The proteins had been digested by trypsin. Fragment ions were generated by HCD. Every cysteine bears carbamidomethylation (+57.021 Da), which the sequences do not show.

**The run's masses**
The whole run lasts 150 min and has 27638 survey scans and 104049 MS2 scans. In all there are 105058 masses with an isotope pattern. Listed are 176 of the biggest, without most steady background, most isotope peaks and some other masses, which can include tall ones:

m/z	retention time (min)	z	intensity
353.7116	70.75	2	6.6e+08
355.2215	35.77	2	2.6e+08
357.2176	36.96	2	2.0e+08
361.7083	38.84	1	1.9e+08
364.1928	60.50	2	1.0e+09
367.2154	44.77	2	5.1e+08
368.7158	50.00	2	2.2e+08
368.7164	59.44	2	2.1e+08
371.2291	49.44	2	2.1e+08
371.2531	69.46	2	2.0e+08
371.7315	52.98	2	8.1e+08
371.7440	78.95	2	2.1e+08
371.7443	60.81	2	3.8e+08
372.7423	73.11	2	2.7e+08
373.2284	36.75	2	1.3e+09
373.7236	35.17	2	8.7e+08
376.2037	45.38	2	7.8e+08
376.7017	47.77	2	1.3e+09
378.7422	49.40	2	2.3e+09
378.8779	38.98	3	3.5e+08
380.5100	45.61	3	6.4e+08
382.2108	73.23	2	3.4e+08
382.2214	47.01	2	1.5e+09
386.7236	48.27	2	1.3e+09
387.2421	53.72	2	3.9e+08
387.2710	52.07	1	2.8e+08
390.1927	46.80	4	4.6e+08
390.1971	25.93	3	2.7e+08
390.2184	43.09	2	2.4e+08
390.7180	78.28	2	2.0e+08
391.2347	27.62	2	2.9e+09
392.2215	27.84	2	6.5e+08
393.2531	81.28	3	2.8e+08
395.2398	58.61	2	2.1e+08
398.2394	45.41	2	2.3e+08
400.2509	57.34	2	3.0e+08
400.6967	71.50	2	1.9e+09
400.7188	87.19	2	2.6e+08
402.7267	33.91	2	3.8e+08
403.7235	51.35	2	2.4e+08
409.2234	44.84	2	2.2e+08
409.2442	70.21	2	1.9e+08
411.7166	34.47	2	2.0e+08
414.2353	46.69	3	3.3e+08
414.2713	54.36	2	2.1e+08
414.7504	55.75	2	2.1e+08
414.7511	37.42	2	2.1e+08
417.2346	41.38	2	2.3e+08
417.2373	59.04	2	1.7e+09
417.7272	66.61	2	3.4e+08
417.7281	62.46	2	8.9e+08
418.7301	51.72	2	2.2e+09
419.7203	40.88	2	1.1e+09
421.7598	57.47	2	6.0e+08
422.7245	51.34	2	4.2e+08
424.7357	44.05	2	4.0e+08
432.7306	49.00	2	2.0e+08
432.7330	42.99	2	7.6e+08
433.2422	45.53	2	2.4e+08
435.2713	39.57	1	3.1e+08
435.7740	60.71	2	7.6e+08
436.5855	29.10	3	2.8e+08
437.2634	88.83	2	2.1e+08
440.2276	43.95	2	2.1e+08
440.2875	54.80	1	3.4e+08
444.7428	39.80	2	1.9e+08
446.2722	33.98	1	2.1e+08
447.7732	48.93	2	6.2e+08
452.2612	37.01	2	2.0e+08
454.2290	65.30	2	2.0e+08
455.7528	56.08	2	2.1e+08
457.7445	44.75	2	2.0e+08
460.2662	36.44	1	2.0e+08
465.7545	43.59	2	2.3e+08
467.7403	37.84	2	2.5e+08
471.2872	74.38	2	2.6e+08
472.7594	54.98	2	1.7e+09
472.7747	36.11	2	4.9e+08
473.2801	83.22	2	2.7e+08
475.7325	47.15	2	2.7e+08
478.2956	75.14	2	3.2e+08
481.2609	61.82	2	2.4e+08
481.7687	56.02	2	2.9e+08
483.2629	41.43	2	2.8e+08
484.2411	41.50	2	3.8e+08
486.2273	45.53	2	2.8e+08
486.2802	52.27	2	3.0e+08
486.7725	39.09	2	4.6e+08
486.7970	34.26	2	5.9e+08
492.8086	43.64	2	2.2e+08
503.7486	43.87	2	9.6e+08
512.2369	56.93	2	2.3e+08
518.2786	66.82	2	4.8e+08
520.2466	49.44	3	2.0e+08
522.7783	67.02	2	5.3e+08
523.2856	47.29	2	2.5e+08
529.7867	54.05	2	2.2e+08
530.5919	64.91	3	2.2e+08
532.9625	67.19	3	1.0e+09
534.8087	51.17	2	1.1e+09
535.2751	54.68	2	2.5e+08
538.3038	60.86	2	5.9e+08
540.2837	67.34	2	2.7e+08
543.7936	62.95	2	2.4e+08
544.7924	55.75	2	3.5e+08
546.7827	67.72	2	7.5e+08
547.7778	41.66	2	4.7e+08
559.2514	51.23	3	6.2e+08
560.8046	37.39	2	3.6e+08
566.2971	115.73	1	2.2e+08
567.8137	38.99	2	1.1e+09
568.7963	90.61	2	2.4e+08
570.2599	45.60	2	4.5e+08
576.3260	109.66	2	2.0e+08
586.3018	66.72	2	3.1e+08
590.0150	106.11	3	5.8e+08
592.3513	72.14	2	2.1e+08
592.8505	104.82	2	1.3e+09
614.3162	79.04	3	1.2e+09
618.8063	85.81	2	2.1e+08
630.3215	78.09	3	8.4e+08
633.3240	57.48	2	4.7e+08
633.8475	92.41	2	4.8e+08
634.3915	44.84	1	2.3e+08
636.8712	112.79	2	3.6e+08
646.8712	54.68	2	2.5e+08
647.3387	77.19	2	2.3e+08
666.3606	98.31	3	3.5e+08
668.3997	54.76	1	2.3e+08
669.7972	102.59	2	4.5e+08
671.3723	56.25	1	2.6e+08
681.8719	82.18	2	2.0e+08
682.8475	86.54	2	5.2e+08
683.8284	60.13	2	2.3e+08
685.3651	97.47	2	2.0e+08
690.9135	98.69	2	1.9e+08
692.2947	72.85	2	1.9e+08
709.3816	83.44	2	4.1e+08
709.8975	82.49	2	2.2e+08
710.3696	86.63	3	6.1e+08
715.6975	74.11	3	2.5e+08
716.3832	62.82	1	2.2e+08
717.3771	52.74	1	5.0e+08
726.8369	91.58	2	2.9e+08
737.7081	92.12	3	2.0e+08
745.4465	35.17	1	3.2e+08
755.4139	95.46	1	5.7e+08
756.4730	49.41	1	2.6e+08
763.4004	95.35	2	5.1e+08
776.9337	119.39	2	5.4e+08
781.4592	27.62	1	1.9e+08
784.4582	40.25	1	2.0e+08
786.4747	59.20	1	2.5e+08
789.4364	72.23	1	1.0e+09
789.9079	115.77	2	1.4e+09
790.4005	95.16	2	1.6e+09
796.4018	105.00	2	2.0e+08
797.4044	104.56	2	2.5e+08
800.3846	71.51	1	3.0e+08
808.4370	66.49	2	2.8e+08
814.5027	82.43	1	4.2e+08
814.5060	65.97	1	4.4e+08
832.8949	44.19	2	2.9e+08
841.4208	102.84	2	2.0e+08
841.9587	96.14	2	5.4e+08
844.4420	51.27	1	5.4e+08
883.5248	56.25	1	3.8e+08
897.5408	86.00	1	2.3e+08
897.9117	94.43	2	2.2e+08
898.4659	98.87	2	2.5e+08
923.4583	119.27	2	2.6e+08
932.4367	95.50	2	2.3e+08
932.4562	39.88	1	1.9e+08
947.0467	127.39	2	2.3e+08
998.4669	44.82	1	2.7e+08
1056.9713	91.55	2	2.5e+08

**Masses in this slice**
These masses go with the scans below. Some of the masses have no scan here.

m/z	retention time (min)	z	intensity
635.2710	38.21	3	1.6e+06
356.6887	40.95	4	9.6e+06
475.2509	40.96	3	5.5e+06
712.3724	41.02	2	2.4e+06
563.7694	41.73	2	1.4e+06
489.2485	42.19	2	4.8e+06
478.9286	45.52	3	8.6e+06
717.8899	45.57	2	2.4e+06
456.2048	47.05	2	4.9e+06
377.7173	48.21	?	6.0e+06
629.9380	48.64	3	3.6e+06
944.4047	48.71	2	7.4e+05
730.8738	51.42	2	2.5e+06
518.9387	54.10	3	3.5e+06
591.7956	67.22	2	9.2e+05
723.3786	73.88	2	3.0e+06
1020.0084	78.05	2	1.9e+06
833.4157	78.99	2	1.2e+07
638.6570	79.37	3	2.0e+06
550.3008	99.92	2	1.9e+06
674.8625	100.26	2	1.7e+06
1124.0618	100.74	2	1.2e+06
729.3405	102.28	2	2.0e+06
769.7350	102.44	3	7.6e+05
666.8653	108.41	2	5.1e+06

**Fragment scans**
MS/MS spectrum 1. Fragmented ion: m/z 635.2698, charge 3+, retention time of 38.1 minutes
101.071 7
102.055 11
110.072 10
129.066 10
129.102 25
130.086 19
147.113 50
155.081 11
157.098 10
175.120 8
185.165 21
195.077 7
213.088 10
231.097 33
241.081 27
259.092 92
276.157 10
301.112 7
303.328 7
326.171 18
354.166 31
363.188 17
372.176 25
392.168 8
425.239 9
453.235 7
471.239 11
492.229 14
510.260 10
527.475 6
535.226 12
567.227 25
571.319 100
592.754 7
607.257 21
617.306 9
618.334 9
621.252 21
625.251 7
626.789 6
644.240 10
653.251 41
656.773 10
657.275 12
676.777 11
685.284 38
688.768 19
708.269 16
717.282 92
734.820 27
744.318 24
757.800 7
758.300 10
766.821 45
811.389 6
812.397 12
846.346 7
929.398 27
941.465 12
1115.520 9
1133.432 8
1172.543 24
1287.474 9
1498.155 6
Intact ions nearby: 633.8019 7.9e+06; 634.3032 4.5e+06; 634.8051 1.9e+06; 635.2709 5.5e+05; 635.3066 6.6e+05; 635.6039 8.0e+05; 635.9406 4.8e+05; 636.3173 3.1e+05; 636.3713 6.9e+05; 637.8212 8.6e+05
Interpreted peaks:
259.092: b2+
717.282: y14++
147.113: y1+
766.821: y15++
653.251: y12++
685.284: y14-CH4SO++
231.097: a2+
354.166: b3-H2O+
929.398: y8+
734.820: y15-CH4SO++
241.081: b2-H2O+
372.176: b3+
129.102: y1-H2O+
567.227: y10++
744.318: y6+
621.252: y12-CH4SO++
607.257: y5+
130.086: y1-NH3+
688.768: y13++
363.188: y3+
708.269: y14-H2O++
492.229: y4+
535.226: y10-CH4SO++
657.275: y13-CH4SO++ iso1
471.239: b4+
102.055: a1+
510.260: b5-H2O+
157.098: VG internal
758.300: y15-NH3++
129.066: GA internal
110.072: imm. H
656.773: y13-CH4SO++
644.240: y12-H2O++
276.157: y2+
1287.474: y12-H2O+
1133.432: y10+
757.800: y15-H2O++
301.112: GAGD internal
101.071: imm. Q
453.235: b4-H2O+
Candidate: EEIVGAGDGM[Oxidation]GQHDESEK - 99%

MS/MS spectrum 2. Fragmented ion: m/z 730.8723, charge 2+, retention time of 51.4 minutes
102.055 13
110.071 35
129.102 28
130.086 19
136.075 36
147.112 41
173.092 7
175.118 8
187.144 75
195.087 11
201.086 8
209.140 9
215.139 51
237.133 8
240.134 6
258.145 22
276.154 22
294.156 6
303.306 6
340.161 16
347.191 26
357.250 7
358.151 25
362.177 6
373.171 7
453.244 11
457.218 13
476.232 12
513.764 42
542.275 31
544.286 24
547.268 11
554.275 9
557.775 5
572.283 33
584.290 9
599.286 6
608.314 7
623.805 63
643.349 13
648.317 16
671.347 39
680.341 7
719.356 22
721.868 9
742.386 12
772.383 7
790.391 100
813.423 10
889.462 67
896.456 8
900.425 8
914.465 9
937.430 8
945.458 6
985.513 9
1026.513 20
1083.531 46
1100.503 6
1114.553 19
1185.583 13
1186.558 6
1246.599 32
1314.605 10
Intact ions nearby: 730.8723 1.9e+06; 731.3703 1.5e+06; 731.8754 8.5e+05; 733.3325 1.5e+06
Interpreted peaks:
790.391: y8+
187.144: a2+
889.462: y9+
623.805: y12++
215.139: b2+
1083.531: y11+
513.764: y10++
147.112: y1+
671.347: b6+
136.075: imm. Y
110.071: imm. H
572.283: b5+
1246.599: y12+
542.275: y11++
129.102: y1-H2O+
347.191: y3+
358.151: YGH internal
544.286: a5+
719.356: y7+
258.145: y2-H2O+
276.154: y2+
1026.513: y10+
1114.553: b11+
130.086: y1-NH3+
648.317: y6+
102.055: imm. E
1185.583: b12+
457.218: YGHV internal
742.386: b7+
476.232: y4+
195.087: GH internal
547.268: y5+
813.423: b8+
554.275: b5-H2O+
584.290: b12-H2O++
985.513: b10+
209.140: HV-CO internal
914.465: b9+
721.868: parent-H2O++
896.456: b9-H2O+
237.133: HV internal
201.086: AE internal
680.341: y13++
373.171: ATAE internal
772.383: y8-H2O+
173.092: AT internal
294.156: GHV internal
557.775: b11++
Candidate: TLYGHVAATAEAEK - 99%

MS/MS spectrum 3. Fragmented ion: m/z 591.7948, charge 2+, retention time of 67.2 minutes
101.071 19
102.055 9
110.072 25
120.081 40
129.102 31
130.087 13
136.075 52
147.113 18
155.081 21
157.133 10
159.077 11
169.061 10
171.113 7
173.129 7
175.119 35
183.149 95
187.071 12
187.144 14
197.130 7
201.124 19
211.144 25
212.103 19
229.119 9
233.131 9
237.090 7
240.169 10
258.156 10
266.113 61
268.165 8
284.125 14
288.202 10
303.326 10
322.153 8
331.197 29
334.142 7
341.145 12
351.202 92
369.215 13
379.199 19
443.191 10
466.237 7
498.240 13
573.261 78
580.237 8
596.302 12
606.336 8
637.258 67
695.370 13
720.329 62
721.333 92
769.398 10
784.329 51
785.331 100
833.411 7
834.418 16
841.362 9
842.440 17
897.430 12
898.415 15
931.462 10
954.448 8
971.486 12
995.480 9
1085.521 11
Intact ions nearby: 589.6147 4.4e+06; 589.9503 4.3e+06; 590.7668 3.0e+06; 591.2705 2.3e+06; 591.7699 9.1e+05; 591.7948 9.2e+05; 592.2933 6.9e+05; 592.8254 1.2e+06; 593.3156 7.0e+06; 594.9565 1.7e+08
Interpreted peaks:
120.081: imm. F
129.102: y1-H2O+
212.103: b2+
147.113: y1+
842.440: y7+
695.370: y6+
130.087: y1-NH3+
341.145: b3+
596.302: y5+
971.486: y8+
1085.521: y9+
102.055: imm. E
954.448: y8-NH3+
Candidate: PNEFVSTNFK - 90%

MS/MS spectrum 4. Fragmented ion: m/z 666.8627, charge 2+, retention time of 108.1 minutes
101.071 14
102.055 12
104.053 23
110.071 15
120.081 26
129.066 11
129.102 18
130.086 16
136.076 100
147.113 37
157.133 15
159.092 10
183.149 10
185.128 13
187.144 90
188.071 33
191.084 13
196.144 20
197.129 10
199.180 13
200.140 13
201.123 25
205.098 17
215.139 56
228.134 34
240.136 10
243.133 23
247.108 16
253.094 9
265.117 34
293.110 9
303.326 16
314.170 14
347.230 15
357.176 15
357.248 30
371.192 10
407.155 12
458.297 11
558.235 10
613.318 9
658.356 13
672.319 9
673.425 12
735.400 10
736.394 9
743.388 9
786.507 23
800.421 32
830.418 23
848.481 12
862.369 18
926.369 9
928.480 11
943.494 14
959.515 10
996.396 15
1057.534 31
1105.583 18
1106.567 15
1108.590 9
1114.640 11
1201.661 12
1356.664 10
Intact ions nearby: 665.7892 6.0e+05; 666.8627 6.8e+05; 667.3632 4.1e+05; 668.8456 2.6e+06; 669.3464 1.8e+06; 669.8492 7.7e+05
Interpreted peaks:
147.113: y1+
786.507: y7+
104.053: imm. M
129.102: y1-H2O+
130.086: y1-NH3+
347.230: y3+
191.084: a2+
658.356: parent-NH3++
673.425: y6+
1201.661: y12+
1114.640: y11+
Candidate: MSGGDVLLNVLSK - 90%

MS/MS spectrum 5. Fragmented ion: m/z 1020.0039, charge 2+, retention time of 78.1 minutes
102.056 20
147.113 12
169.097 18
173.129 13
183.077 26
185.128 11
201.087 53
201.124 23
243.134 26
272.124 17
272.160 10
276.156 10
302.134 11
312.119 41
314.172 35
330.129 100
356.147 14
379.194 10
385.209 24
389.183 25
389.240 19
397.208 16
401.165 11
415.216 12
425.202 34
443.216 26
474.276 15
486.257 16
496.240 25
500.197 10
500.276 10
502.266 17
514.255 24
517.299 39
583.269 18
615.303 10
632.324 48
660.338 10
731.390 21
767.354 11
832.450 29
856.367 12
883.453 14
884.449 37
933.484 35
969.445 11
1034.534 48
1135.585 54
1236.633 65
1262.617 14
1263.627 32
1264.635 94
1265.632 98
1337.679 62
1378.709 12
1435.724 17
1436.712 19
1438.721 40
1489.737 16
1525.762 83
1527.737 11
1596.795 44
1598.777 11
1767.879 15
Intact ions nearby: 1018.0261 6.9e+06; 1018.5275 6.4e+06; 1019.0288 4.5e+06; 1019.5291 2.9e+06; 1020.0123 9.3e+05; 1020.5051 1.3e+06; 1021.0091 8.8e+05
Interpreted peaks:
330.129: b3+
1525.762: y14+
1236.633: y11+
1337.679: y12+
1135.585: y10+
201.087: b2+
632.324: y5+
1034.534: y9+
1596.795: y15+
312.119: b3-H2O+
1438.721: y13+
517.299: y4+
314.172: AEL internal
933.484: y8+
425.202: b4-H2O+
832.450: y7+
443.216: b4+
243.134: EL internal
183.077: b2-H2O+
496.240: b5-H2O+
385.209: AELA internal
514.255: b5+
201.124: TV internal
731.390: y6+
102.056: a1+
389.240: y3+
583.269: b6-H2O+
486.257: a5+
173.129: TV-CO internal
147.113: y1+
415.216: a4+
185.128: LA internal
302.134: a3+
272.160: LAS internal
615.303: y5-NH3+
500.276: y4-NH3+
660.338: y12-H2O++
276.156: y2+
Candidate: EAELASTTTTTTTVDQLEK - 99%

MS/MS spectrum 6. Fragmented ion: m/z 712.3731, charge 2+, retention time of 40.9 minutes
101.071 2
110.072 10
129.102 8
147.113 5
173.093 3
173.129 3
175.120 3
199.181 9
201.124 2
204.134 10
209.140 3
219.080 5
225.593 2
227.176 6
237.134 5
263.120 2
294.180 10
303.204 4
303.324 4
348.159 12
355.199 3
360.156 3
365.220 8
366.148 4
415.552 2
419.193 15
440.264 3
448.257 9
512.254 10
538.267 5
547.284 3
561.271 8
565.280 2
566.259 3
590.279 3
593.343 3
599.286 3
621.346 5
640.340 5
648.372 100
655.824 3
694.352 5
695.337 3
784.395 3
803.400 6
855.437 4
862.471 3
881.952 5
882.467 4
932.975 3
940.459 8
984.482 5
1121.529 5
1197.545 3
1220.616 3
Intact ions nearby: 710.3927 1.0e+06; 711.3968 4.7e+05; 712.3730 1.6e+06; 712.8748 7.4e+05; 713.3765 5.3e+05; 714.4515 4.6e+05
Interpreted peaks:
204.134: y2+
110.072: imm. H
199.181: a2+
561.271: b9++
129.102: y1-H2O+
940.459: y8+
803.400: y7+
227.176: b2+
984.482: b8+
147.113: y1+
621.346: b5+
1121.529: b9+
640.340: y6+
303.204: y3+
855.437: b7+
440.264: y4+
590.279: y10-H2O++
599.286: y10++
593.343: a5+
655.824: y11++
1197.545: y10+
784.395: b6+
1220.616: b10+
101.071: imm. Q
Candidate: LLEQHYAEHVGK - 99%

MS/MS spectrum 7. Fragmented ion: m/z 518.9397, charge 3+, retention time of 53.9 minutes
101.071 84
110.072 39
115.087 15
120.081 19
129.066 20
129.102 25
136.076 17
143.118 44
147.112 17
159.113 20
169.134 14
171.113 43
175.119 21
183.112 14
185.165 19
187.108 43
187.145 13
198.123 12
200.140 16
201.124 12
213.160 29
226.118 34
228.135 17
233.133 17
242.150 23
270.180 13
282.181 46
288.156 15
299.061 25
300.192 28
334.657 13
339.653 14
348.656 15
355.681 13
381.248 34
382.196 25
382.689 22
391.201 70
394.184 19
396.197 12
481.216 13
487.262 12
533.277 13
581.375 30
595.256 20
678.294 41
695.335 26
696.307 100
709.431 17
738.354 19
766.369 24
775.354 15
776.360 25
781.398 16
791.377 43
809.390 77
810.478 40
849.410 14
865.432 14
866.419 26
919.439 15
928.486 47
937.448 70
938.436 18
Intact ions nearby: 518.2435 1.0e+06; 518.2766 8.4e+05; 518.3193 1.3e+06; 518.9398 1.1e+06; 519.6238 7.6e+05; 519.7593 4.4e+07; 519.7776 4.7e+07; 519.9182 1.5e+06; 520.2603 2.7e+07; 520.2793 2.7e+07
Interpreted peaks: no assignments
Candidate: unknown

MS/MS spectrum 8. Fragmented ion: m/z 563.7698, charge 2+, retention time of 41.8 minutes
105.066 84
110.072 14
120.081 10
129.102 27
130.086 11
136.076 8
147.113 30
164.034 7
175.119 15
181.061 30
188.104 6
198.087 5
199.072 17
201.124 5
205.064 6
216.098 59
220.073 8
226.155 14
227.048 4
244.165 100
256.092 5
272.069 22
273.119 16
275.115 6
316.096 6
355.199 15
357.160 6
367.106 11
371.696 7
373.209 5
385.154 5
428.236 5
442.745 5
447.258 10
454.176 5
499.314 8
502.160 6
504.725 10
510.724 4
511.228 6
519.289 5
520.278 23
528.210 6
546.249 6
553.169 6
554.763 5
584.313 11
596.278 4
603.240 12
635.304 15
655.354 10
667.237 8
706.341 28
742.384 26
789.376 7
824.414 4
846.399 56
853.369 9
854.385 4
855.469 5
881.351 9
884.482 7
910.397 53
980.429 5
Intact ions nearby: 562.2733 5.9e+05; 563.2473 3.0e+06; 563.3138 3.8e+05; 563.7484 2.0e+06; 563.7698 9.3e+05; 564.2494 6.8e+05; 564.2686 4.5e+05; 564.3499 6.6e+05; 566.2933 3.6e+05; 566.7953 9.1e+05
Interpreted peaks:
147.113: y1+
129.102: y1-H2O+
742.384: y7+
272.069: b2+
110.072: imm. H
584.313: y5+
130.086: y1-NH3+
655.354: y6+
447.258: y4+
881.351: b8+
371.696: y7++
357.160: a3+
428.236: y8++
855.469: y8+
385.154: b3+
454.176: b4-H2O+
980.429: b9+
554.763: parent-H2O++
Candidate: CQ[Ammonia-loss]ISAHSNVK - 90%

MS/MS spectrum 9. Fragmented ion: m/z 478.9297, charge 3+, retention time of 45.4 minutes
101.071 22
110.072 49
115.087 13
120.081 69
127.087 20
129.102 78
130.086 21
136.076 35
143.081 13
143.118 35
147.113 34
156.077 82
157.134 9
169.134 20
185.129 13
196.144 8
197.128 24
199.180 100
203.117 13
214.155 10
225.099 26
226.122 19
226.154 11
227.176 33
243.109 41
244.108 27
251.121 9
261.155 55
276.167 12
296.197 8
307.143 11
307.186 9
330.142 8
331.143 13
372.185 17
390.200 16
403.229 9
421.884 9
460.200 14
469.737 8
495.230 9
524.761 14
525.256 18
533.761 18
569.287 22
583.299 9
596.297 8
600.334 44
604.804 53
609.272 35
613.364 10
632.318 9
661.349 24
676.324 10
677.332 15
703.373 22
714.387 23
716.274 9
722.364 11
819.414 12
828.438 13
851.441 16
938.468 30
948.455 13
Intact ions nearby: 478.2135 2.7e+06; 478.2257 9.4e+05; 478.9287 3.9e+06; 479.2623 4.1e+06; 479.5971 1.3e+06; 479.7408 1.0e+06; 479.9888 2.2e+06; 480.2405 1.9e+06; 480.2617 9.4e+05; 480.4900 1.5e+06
Interpreted peaks:
199.180: a2+
129.102: y1-H2O+
261.155: y2+
604.804: y11++
110.072: imm. H
600.334: y5+
147.113: y1+
227.176: b2+
938.468: y8+
225.099: SH internal
661.349: y12++
714.387: y6+
101.071: imm. Q
569.287: y10++
130.086: y1-NH3+
525.256: y9-NH3++
533.761: y9++
372.185: y3-H2O+
390.200: y3+
851.441: y7+
524.761: y9-H2O++
185.129: LA internal
143.081: AA internal
115.087: AA-CO internal
157.134: LA-CO internal
596.297: y11-NH3++
469.737: y8++
Candidate: ILAAQSHNPIENK - 99%

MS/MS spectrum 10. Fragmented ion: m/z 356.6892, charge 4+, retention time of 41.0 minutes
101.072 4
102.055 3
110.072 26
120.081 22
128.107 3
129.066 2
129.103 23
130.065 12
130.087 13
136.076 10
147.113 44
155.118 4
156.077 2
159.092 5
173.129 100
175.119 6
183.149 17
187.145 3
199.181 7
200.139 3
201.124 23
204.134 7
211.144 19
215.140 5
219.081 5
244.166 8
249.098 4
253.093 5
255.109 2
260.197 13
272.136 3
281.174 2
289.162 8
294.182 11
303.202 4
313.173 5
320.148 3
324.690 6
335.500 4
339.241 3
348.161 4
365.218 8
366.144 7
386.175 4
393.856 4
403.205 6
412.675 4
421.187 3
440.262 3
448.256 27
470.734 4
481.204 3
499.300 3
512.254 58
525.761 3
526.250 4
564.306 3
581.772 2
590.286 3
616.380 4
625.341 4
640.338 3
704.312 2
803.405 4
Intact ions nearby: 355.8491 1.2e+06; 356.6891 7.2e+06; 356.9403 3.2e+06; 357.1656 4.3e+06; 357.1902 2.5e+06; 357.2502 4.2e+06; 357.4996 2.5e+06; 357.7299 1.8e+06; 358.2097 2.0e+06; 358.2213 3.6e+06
The same neutral mass as scan 6, in a different charge state and at about the same time. The peaks in common include that scan's y1+, y2+, y3+, y4+, y6+ and y7+.
Interpreted peaks:
147.113: y1+
110.072: imm. H
129.103: y1-H2O+
130.087: y1-NH3+
136.076: imm. Y
204.134: y2+
199.181: a2+
803.405: y7+
526.250: y9-NH3++
470.734: y8++
101.072: imm. Q
303.202: y3+
590.286: y10-H2O++
640.338: y6+
102.055: imm. E
525.761: y9-H2O++
440.262: y4+
Candidate: LLEQHYAEHVGK - 99%

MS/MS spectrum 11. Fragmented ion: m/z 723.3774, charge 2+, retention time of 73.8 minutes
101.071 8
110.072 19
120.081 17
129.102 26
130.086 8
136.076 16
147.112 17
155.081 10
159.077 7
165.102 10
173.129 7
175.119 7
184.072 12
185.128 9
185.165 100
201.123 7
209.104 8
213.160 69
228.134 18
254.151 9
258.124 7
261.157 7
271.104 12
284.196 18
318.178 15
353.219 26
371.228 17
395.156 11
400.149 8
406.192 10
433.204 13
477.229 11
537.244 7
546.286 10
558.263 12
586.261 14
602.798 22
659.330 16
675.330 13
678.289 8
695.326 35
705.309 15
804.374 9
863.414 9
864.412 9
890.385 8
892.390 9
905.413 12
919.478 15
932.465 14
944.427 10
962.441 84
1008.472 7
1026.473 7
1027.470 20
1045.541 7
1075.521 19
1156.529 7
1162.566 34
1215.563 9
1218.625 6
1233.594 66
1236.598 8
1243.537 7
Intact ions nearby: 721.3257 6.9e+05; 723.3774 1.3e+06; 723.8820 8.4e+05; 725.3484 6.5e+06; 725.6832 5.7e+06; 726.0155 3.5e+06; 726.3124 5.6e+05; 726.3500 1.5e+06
Interpreted peaks:
185.165: a2+
962.441: y9+
213.160: b2+
1233.594: y12+
1162.566: y11+
129.102: y1-H2O+
353.219: b4-H2O+
1075.521: y10+
284.196: b3+
371.228: b4+
147.112: y1+
318.178: y3+
433.204: y4+
675.330: y6+
905.413: y8+
546.286: y5+
944.427: y9-H2O+
185.128: IA internal
804.374: y7+
130.086: y1-NH3+
159.077: AS internal
261.157: y2+
173.129: SI-CO internal
201.123: SI internal
Candidate: VIASIGTEELDGNK - 99%

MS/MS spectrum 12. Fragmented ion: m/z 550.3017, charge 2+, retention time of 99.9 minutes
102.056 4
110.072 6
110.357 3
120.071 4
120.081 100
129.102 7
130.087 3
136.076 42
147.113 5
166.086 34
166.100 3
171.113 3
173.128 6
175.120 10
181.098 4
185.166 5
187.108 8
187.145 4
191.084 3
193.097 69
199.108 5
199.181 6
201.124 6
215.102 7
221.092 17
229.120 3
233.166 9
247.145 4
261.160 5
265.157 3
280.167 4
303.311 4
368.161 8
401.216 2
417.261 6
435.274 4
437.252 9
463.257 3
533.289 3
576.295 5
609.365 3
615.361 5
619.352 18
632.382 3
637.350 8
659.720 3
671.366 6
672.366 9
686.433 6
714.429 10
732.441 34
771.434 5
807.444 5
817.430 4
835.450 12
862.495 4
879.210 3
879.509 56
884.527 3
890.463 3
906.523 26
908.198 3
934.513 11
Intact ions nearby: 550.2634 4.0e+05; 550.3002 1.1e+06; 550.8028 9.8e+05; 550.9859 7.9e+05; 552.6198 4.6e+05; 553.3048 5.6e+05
Interpreted peaks:
120.081: imm. F
193.097: a2+
879.509: y7+
136.076: imm. Y
166.086: y1+
732.441: y6+
906.523: a8+
619.352: y5+
221.092: b2+
835.450: b7+
934.513: b8+
714.429: y6-H2O+
233.166: FI-CO internal
637.350: b5+
368.161: b3+
173.128: TV-CO internal
417.261: FIR internal
201.124: TV internal
199.108: PT internal
261.160: FI internal
247.145: y2-H2O+
817.430: b7-H2O+
862.495: y7-NH3+
181.098: PT-H2O internal
463.257: y4+
171.113: PT-CO internal
265.157: y2+
Candidate: GYFIRPTVF - 99%

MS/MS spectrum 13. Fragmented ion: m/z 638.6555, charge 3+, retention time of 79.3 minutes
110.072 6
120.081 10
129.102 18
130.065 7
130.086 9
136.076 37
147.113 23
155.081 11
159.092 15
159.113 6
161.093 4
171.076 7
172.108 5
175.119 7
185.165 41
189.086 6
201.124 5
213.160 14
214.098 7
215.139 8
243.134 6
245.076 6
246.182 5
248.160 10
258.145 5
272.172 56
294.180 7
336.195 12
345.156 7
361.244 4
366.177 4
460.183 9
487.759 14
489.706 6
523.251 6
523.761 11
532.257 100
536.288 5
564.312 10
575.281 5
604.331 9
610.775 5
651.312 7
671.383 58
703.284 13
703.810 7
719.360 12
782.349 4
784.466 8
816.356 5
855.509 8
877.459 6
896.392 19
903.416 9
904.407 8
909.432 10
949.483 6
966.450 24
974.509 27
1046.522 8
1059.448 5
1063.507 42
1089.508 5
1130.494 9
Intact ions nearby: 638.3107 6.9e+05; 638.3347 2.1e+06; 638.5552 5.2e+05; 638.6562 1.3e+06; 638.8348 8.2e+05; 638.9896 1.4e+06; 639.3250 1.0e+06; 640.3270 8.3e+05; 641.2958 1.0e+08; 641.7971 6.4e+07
Interpreted peaks:
671.383: y6+
136.076: imm. Y
896.392: b8+
336.195: y6++
1130.494: b10+
784.466: y7+
855.509: y8+
651.312: b6+
175.119: y1+
110.072: imm. H
536.288: b5+
1059.448: b9+
782.349: b7+
366.177: b3+
Candidate: VHEVADMNYAIPANTIR - 99%

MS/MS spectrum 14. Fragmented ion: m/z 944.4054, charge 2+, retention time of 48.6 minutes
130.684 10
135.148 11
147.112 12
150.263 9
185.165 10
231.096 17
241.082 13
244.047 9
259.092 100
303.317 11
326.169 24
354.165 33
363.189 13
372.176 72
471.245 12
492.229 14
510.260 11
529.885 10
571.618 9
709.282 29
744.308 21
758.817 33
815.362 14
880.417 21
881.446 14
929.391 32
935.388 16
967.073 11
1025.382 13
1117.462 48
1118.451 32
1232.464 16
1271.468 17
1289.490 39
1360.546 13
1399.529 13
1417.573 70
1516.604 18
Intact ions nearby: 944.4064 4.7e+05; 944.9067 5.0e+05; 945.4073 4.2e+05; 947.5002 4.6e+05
Against scan 1, this peptide measures about 15.99 Da lighter. Shared peaks include scan 1's b2+, b3+, b4+, y1+, y3+, y4+, y6+ and y8+. Shifted by that mass, divided by the ion's charge: scan 1's y10+ to 1117.462, y14++ to 709.282, y15++ to 758.817.
Interpreted peaks:
259.092: b2+
372.176: b3+
1417.573: y14+
1117.462: y10+
1289.490: y12+
354.165: b3-H2O+
758.817: y15++
929.391: y8+
709.282: y14++
744.308: y6+
1516.604: y15+
231.096: a2+
1232.464: y11+
935.388: parent-H2O++
492.229: y4+
815.362: y16++
241.082: b2-H2O+
1399.529: y14-H2O+
1360.546: y13+
363.189: y3+
471.245: b4+
147.112: y1+
510.260: b5-H2O+
Candidate: EEIVGAGDGMGQHDESEK - 99%

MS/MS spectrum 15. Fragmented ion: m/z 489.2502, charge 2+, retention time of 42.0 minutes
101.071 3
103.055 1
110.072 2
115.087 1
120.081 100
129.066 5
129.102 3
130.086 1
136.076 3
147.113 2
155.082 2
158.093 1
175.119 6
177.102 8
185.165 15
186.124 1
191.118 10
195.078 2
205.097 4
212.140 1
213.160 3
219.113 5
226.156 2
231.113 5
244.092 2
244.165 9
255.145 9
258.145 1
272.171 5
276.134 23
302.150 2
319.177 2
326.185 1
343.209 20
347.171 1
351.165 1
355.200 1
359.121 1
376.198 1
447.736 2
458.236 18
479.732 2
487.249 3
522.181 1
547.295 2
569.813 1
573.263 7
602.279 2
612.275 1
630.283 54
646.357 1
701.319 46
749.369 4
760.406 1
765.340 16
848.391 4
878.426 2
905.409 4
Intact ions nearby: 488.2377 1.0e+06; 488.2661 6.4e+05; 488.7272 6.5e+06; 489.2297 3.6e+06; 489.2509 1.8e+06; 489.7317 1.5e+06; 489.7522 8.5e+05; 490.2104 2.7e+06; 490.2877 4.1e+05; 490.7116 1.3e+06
Interpreted peaks:
765.340: y6+
185.165: a2+
244.165: y2+
129.102: y1-H2O+
136.076: imm. Y
213.160: b2+
487.249: y4+
602.279: y5+
147.113: y1+
878.426: y7+
226.156: y2-H2O+
130.086: y1-NH3+
355.200: y3-H2O+
Candidate: VIYDNEPK - 90%

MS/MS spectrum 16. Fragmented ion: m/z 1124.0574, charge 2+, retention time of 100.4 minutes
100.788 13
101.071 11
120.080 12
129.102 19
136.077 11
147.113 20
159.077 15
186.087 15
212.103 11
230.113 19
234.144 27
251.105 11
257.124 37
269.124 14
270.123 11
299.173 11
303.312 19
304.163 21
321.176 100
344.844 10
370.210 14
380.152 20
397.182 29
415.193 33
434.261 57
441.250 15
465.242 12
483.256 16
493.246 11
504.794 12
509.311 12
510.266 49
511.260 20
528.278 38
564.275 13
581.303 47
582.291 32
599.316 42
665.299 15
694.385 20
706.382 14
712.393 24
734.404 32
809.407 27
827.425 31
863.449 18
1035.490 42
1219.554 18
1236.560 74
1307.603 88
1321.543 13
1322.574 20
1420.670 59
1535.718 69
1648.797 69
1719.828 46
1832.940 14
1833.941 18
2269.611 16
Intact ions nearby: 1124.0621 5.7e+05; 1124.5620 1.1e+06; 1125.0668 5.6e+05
Interpreted peaks:
321.176: y3+
1307.603: y13+
1236.560: y12+
1535.718: y15+
1648.797: y16+
1420.670: y14+
434.261: y4+
510.266: b6-H2O+
581.303: b7-H2O+
1719.828: y17+
1035.490: y10+
599.316: b7+
528.278: b6+
257.124: AGQ internal
415.193: b5+
734.404: y7+
582.291: b7-NH3+
827.425: b9+
397.182: b5-H2O+
809.407: b9-H2O+
234.144: y2+
712.393: b8+
147.113: y1+
694.385: b8-H2O+
230.113: b3+
129.102: y1-H2O+
1833.941: y18+ iso1
863.449: y8+
1219.554: y12-NH3+
159.077: b2+
186.087: GQ internal
370.210: AGQL internal
1832.940: y18+
269.124: b4-H2O+
299.173: GQL internal
101.071: imm. Q
212.103: b3-H2O+
Candidate: SAAGQLALDLANSGDESNVISSK - 99%

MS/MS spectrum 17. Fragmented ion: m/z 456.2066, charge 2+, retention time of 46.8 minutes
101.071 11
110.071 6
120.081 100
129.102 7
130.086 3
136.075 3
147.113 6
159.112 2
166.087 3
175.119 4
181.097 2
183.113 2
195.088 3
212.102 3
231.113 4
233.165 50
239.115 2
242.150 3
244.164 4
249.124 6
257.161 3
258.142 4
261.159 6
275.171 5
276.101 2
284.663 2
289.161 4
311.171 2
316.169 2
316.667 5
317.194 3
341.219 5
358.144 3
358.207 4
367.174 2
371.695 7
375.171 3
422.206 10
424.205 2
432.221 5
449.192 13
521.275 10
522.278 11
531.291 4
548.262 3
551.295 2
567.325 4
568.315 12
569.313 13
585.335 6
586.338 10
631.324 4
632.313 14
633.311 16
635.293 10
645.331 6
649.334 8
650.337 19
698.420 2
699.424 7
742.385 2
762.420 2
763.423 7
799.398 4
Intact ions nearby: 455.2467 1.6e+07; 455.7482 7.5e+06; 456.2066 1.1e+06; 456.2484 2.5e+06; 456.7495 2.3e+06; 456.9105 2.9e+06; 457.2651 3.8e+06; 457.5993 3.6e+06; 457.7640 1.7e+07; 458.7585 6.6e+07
Interpreted peaks:
120.081: imm. F
449.192: y4+
635.293: y6+
249.124: a2+
175.119: y1+
289.161: y3+
548.262: y5+
Candidate: EFSVCGGR - 98%

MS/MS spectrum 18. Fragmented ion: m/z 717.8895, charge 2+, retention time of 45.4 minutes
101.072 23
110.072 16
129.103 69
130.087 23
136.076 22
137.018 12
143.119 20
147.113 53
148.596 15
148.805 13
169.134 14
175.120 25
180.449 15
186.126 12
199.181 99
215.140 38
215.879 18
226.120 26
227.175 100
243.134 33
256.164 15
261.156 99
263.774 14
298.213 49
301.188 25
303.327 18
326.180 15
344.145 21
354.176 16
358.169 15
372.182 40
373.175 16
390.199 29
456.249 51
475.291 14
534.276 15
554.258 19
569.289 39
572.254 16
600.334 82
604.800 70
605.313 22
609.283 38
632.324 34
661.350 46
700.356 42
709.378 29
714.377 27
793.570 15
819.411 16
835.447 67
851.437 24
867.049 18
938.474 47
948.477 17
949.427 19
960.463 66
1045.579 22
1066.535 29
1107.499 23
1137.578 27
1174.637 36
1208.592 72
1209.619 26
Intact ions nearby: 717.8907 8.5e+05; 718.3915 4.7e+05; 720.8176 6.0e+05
Same neutral mass as scan 9, in a different charge state and at about the same time. Recurring here: scan 9's y3+, y5+, y6+, y7+, y8+, y10++, y11++ and y12++.
Interpreted peaks:
227.175: b2+
261.156: y2+
199.181: a2+
600.334: y5+
1208.592: y11+
604.800: y11++
129.103: y1-H2O+
835.447: b8+
147.113: y1+
298.213: b3+
938.474: y8+
661.350: y12++
372.182: y3-H2O+
569.289: y10++
215.140: IE-CO internal
1174.637: b11+
243.134: IE internal
390.199: y3+
709.378: parent-NH3++
1066.535: y9+
1137.578: y10+
714.377: y6+
851.437: y7+
130.087: y1-NH3+
101.072: imm. Q
1045.579: b10+
373.175: y3-NH3+
110.072: imm. H
256.164: LAA internal
Candidate: ILAAQSHNPIENK - 99%

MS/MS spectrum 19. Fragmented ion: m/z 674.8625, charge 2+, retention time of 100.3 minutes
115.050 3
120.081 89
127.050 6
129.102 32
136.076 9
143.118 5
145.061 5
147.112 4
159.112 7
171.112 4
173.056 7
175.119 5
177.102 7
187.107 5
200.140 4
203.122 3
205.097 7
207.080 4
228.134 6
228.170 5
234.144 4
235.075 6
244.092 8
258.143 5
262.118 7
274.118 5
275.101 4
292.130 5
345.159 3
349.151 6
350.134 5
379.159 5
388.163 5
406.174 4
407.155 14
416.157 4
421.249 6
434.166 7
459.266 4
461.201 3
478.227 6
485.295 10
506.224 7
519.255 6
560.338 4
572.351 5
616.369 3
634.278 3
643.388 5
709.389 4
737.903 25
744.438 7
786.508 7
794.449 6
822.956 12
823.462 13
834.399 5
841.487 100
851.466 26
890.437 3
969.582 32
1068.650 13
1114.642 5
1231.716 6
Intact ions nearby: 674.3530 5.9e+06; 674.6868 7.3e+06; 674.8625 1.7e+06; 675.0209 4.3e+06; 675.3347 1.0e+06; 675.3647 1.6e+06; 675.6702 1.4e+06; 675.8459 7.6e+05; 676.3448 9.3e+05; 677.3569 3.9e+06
Compared with scan 4, the neutral mass is about 16.00 Da heavier. The peaks in common include scan 4's y1+, y7+ and y11+.
Interpreted peaks:
129.102: y1-H2O+
786.508: y7+
235.075: b2+
1114.642: y11+
234.144: y2+
207.080: a2+
147.112: y1+
560.338: y5+
Candidate: M[Oxidation]SGGDVLLNVLSK - 65%

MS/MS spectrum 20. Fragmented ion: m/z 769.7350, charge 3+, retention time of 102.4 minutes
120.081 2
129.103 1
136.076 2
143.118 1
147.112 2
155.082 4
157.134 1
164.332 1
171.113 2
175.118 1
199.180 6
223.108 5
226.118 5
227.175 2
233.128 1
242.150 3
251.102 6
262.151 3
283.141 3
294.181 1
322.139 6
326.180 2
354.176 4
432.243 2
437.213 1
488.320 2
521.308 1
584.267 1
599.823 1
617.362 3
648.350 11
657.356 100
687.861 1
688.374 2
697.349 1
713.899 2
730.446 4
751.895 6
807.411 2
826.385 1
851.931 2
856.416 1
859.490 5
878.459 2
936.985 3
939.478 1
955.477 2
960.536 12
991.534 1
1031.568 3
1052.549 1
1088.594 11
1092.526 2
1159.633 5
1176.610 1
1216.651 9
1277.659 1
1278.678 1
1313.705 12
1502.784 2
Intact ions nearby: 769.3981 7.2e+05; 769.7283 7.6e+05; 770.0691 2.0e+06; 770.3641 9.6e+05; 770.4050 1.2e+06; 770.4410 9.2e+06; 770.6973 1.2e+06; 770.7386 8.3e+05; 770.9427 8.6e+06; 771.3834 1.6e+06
Interpreted peaks:
322.139: b3+
751.895: y14++
251.102: b2+
223.108: a2+
936.985: y18++
1092.526: y10+
136.076: imm. Y
851.931: y16++
1502.784: y14+
147.112: y1+
955.477: y9+
807.411: y15-H2O++
129.103: y1-H2O+
Candidate: SYAIGIAEPLSLHVDTYGTATK - 90%

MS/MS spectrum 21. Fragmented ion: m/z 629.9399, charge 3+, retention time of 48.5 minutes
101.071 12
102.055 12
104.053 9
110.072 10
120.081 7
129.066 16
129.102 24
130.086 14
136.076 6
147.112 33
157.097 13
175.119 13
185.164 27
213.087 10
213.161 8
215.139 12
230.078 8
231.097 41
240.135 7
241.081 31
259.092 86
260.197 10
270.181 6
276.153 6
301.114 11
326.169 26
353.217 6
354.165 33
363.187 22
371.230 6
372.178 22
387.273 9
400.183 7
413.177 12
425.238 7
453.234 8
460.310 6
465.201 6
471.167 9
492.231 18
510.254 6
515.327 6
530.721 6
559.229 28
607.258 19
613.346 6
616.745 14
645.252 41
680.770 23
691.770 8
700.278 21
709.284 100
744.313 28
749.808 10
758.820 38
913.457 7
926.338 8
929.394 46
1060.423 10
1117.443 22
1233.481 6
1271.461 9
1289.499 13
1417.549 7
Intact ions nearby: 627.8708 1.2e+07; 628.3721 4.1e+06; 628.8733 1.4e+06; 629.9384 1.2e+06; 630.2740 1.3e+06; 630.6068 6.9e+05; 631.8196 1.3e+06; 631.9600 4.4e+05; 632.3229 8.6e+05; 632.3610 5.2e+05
The same neutral mass as scan 14, in a different charge state and at about the same time. Shared peaks include scan 14's y4+, y6+, y8+, y10+, y12+, y14+, y14++ and y15++.
Interpreted peaks:
709.284: y14++
259.092: b2+
929.394: y8+
645.252: y12++
231.097: a2+
758.820: y15++
147.112: y1+
354.165: b3-H2O+
241.081: b2-H2O+
559.229: y10++
744.313: y6+
129.102: y1-H2O+
680.770: y13++
363.187: y3+
372.178: b3+
1117.443: y10+
700.278: y14-H2O++
607.258: y5+
492.231: y4+
129.066: GA internal
616.745: y11++
130.086: y1-NH3+
157.097: VG internal
1289.499: y12+
102.055: a1+
101.071: imm. Q
301.114: GAGD internal
1060.423: y9+
749.808: y15-H2O++
110.072: imm. H
104.053: imm. M
230.078: GDG internal
453.234: b4-H2O+
1417.549: y14+
270.181: IVG internal
465.201: y8++
276.153: y2+
530.721: y9++
510.254: b5-H2O+
Candidate: EEIVGAGDGMGQHDESEK - 99%

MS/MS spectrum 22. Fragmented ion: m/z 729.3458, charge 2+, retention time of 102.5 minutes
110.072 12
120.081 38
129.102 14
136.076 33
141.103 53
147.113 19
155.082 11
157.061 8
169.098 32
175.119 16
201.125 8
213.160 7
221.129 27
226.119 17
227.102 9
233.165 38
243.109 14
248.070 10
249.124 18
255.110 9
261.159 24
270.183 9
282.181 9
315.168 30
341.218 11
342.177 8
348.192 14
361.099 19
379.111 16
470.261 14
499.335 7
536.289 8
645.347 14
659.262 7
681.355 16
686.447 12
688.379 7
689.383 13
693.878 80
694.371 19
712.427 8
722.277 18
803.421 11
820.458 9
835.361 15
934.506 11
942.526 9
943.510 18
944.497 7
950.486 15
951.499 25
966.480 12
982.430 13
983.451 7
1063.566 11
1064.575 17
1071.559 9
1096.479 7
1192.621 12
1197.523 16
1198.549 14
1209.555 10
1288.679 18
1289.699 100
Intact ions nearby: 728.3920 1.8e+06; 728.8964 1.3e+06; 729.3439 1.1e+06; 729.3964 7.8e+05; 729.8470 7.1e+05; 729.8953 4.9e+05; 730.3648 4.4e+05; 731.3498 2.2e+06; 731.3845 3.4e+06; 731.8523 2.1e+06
Interpreted peaks:
120.081: imm. F
233.165: a2+
261.159: b2+
147.113: y1+
722.277: y6+
1197.523: y10+
835.361: y7+
129.102: y1-H2O+
982.430: y8+
1096.479: y9+
Candidate: LFTNFLTDEDDK - 99%

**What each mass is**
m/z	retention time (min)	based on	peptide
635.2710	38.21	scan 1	EEIVGAGDGM[Oxidation]GQHDESEK
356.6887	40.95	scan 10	LLEQHYAEHVGK
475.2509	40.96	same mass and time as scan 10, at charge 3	LLEQHYAEHVGK
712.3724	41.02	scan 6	LLEQHYAEHVGK
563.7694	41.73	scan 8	CQ[Ammonia-loss]ISAHSNVK
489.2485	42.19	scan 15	VIYDNEPK
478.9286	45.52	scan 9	ILAAQSHNPIENK
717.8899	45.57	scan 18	ILAAQSHNPIENK
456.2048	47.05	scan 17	EFSVCGGR
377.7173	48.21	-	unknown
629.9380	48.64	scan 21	EEIVGAGDGMGQHDESEK
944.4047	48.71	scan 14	EEIVGAGDGMGQHDESEK
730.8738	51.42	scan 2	TLYGHVAATAEAEK
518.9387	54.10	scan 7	unknown
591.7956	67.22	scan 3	PNEFVSTNFK
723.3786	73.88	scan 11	VIASIGTEELDGNK
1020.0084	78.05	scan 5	EAELASTTTTTTTVDQLEK
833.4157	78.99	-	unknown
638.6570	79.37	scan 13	VHEVADMNYAIPANTIR
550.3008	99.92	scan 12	GYFIRPTVF
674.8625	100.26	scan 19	M[Oxidation]SGGDVLLNVLSK (uncertain)
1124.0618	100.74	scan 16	SAAGQLALDLANSGDESNVISSK
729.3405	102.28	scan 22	LFTNFLTDEDDK
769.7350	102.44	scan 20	SYAIGIAEPLSLHVDTYGTATK
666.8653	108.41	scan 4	MSGGDVLLNVLSK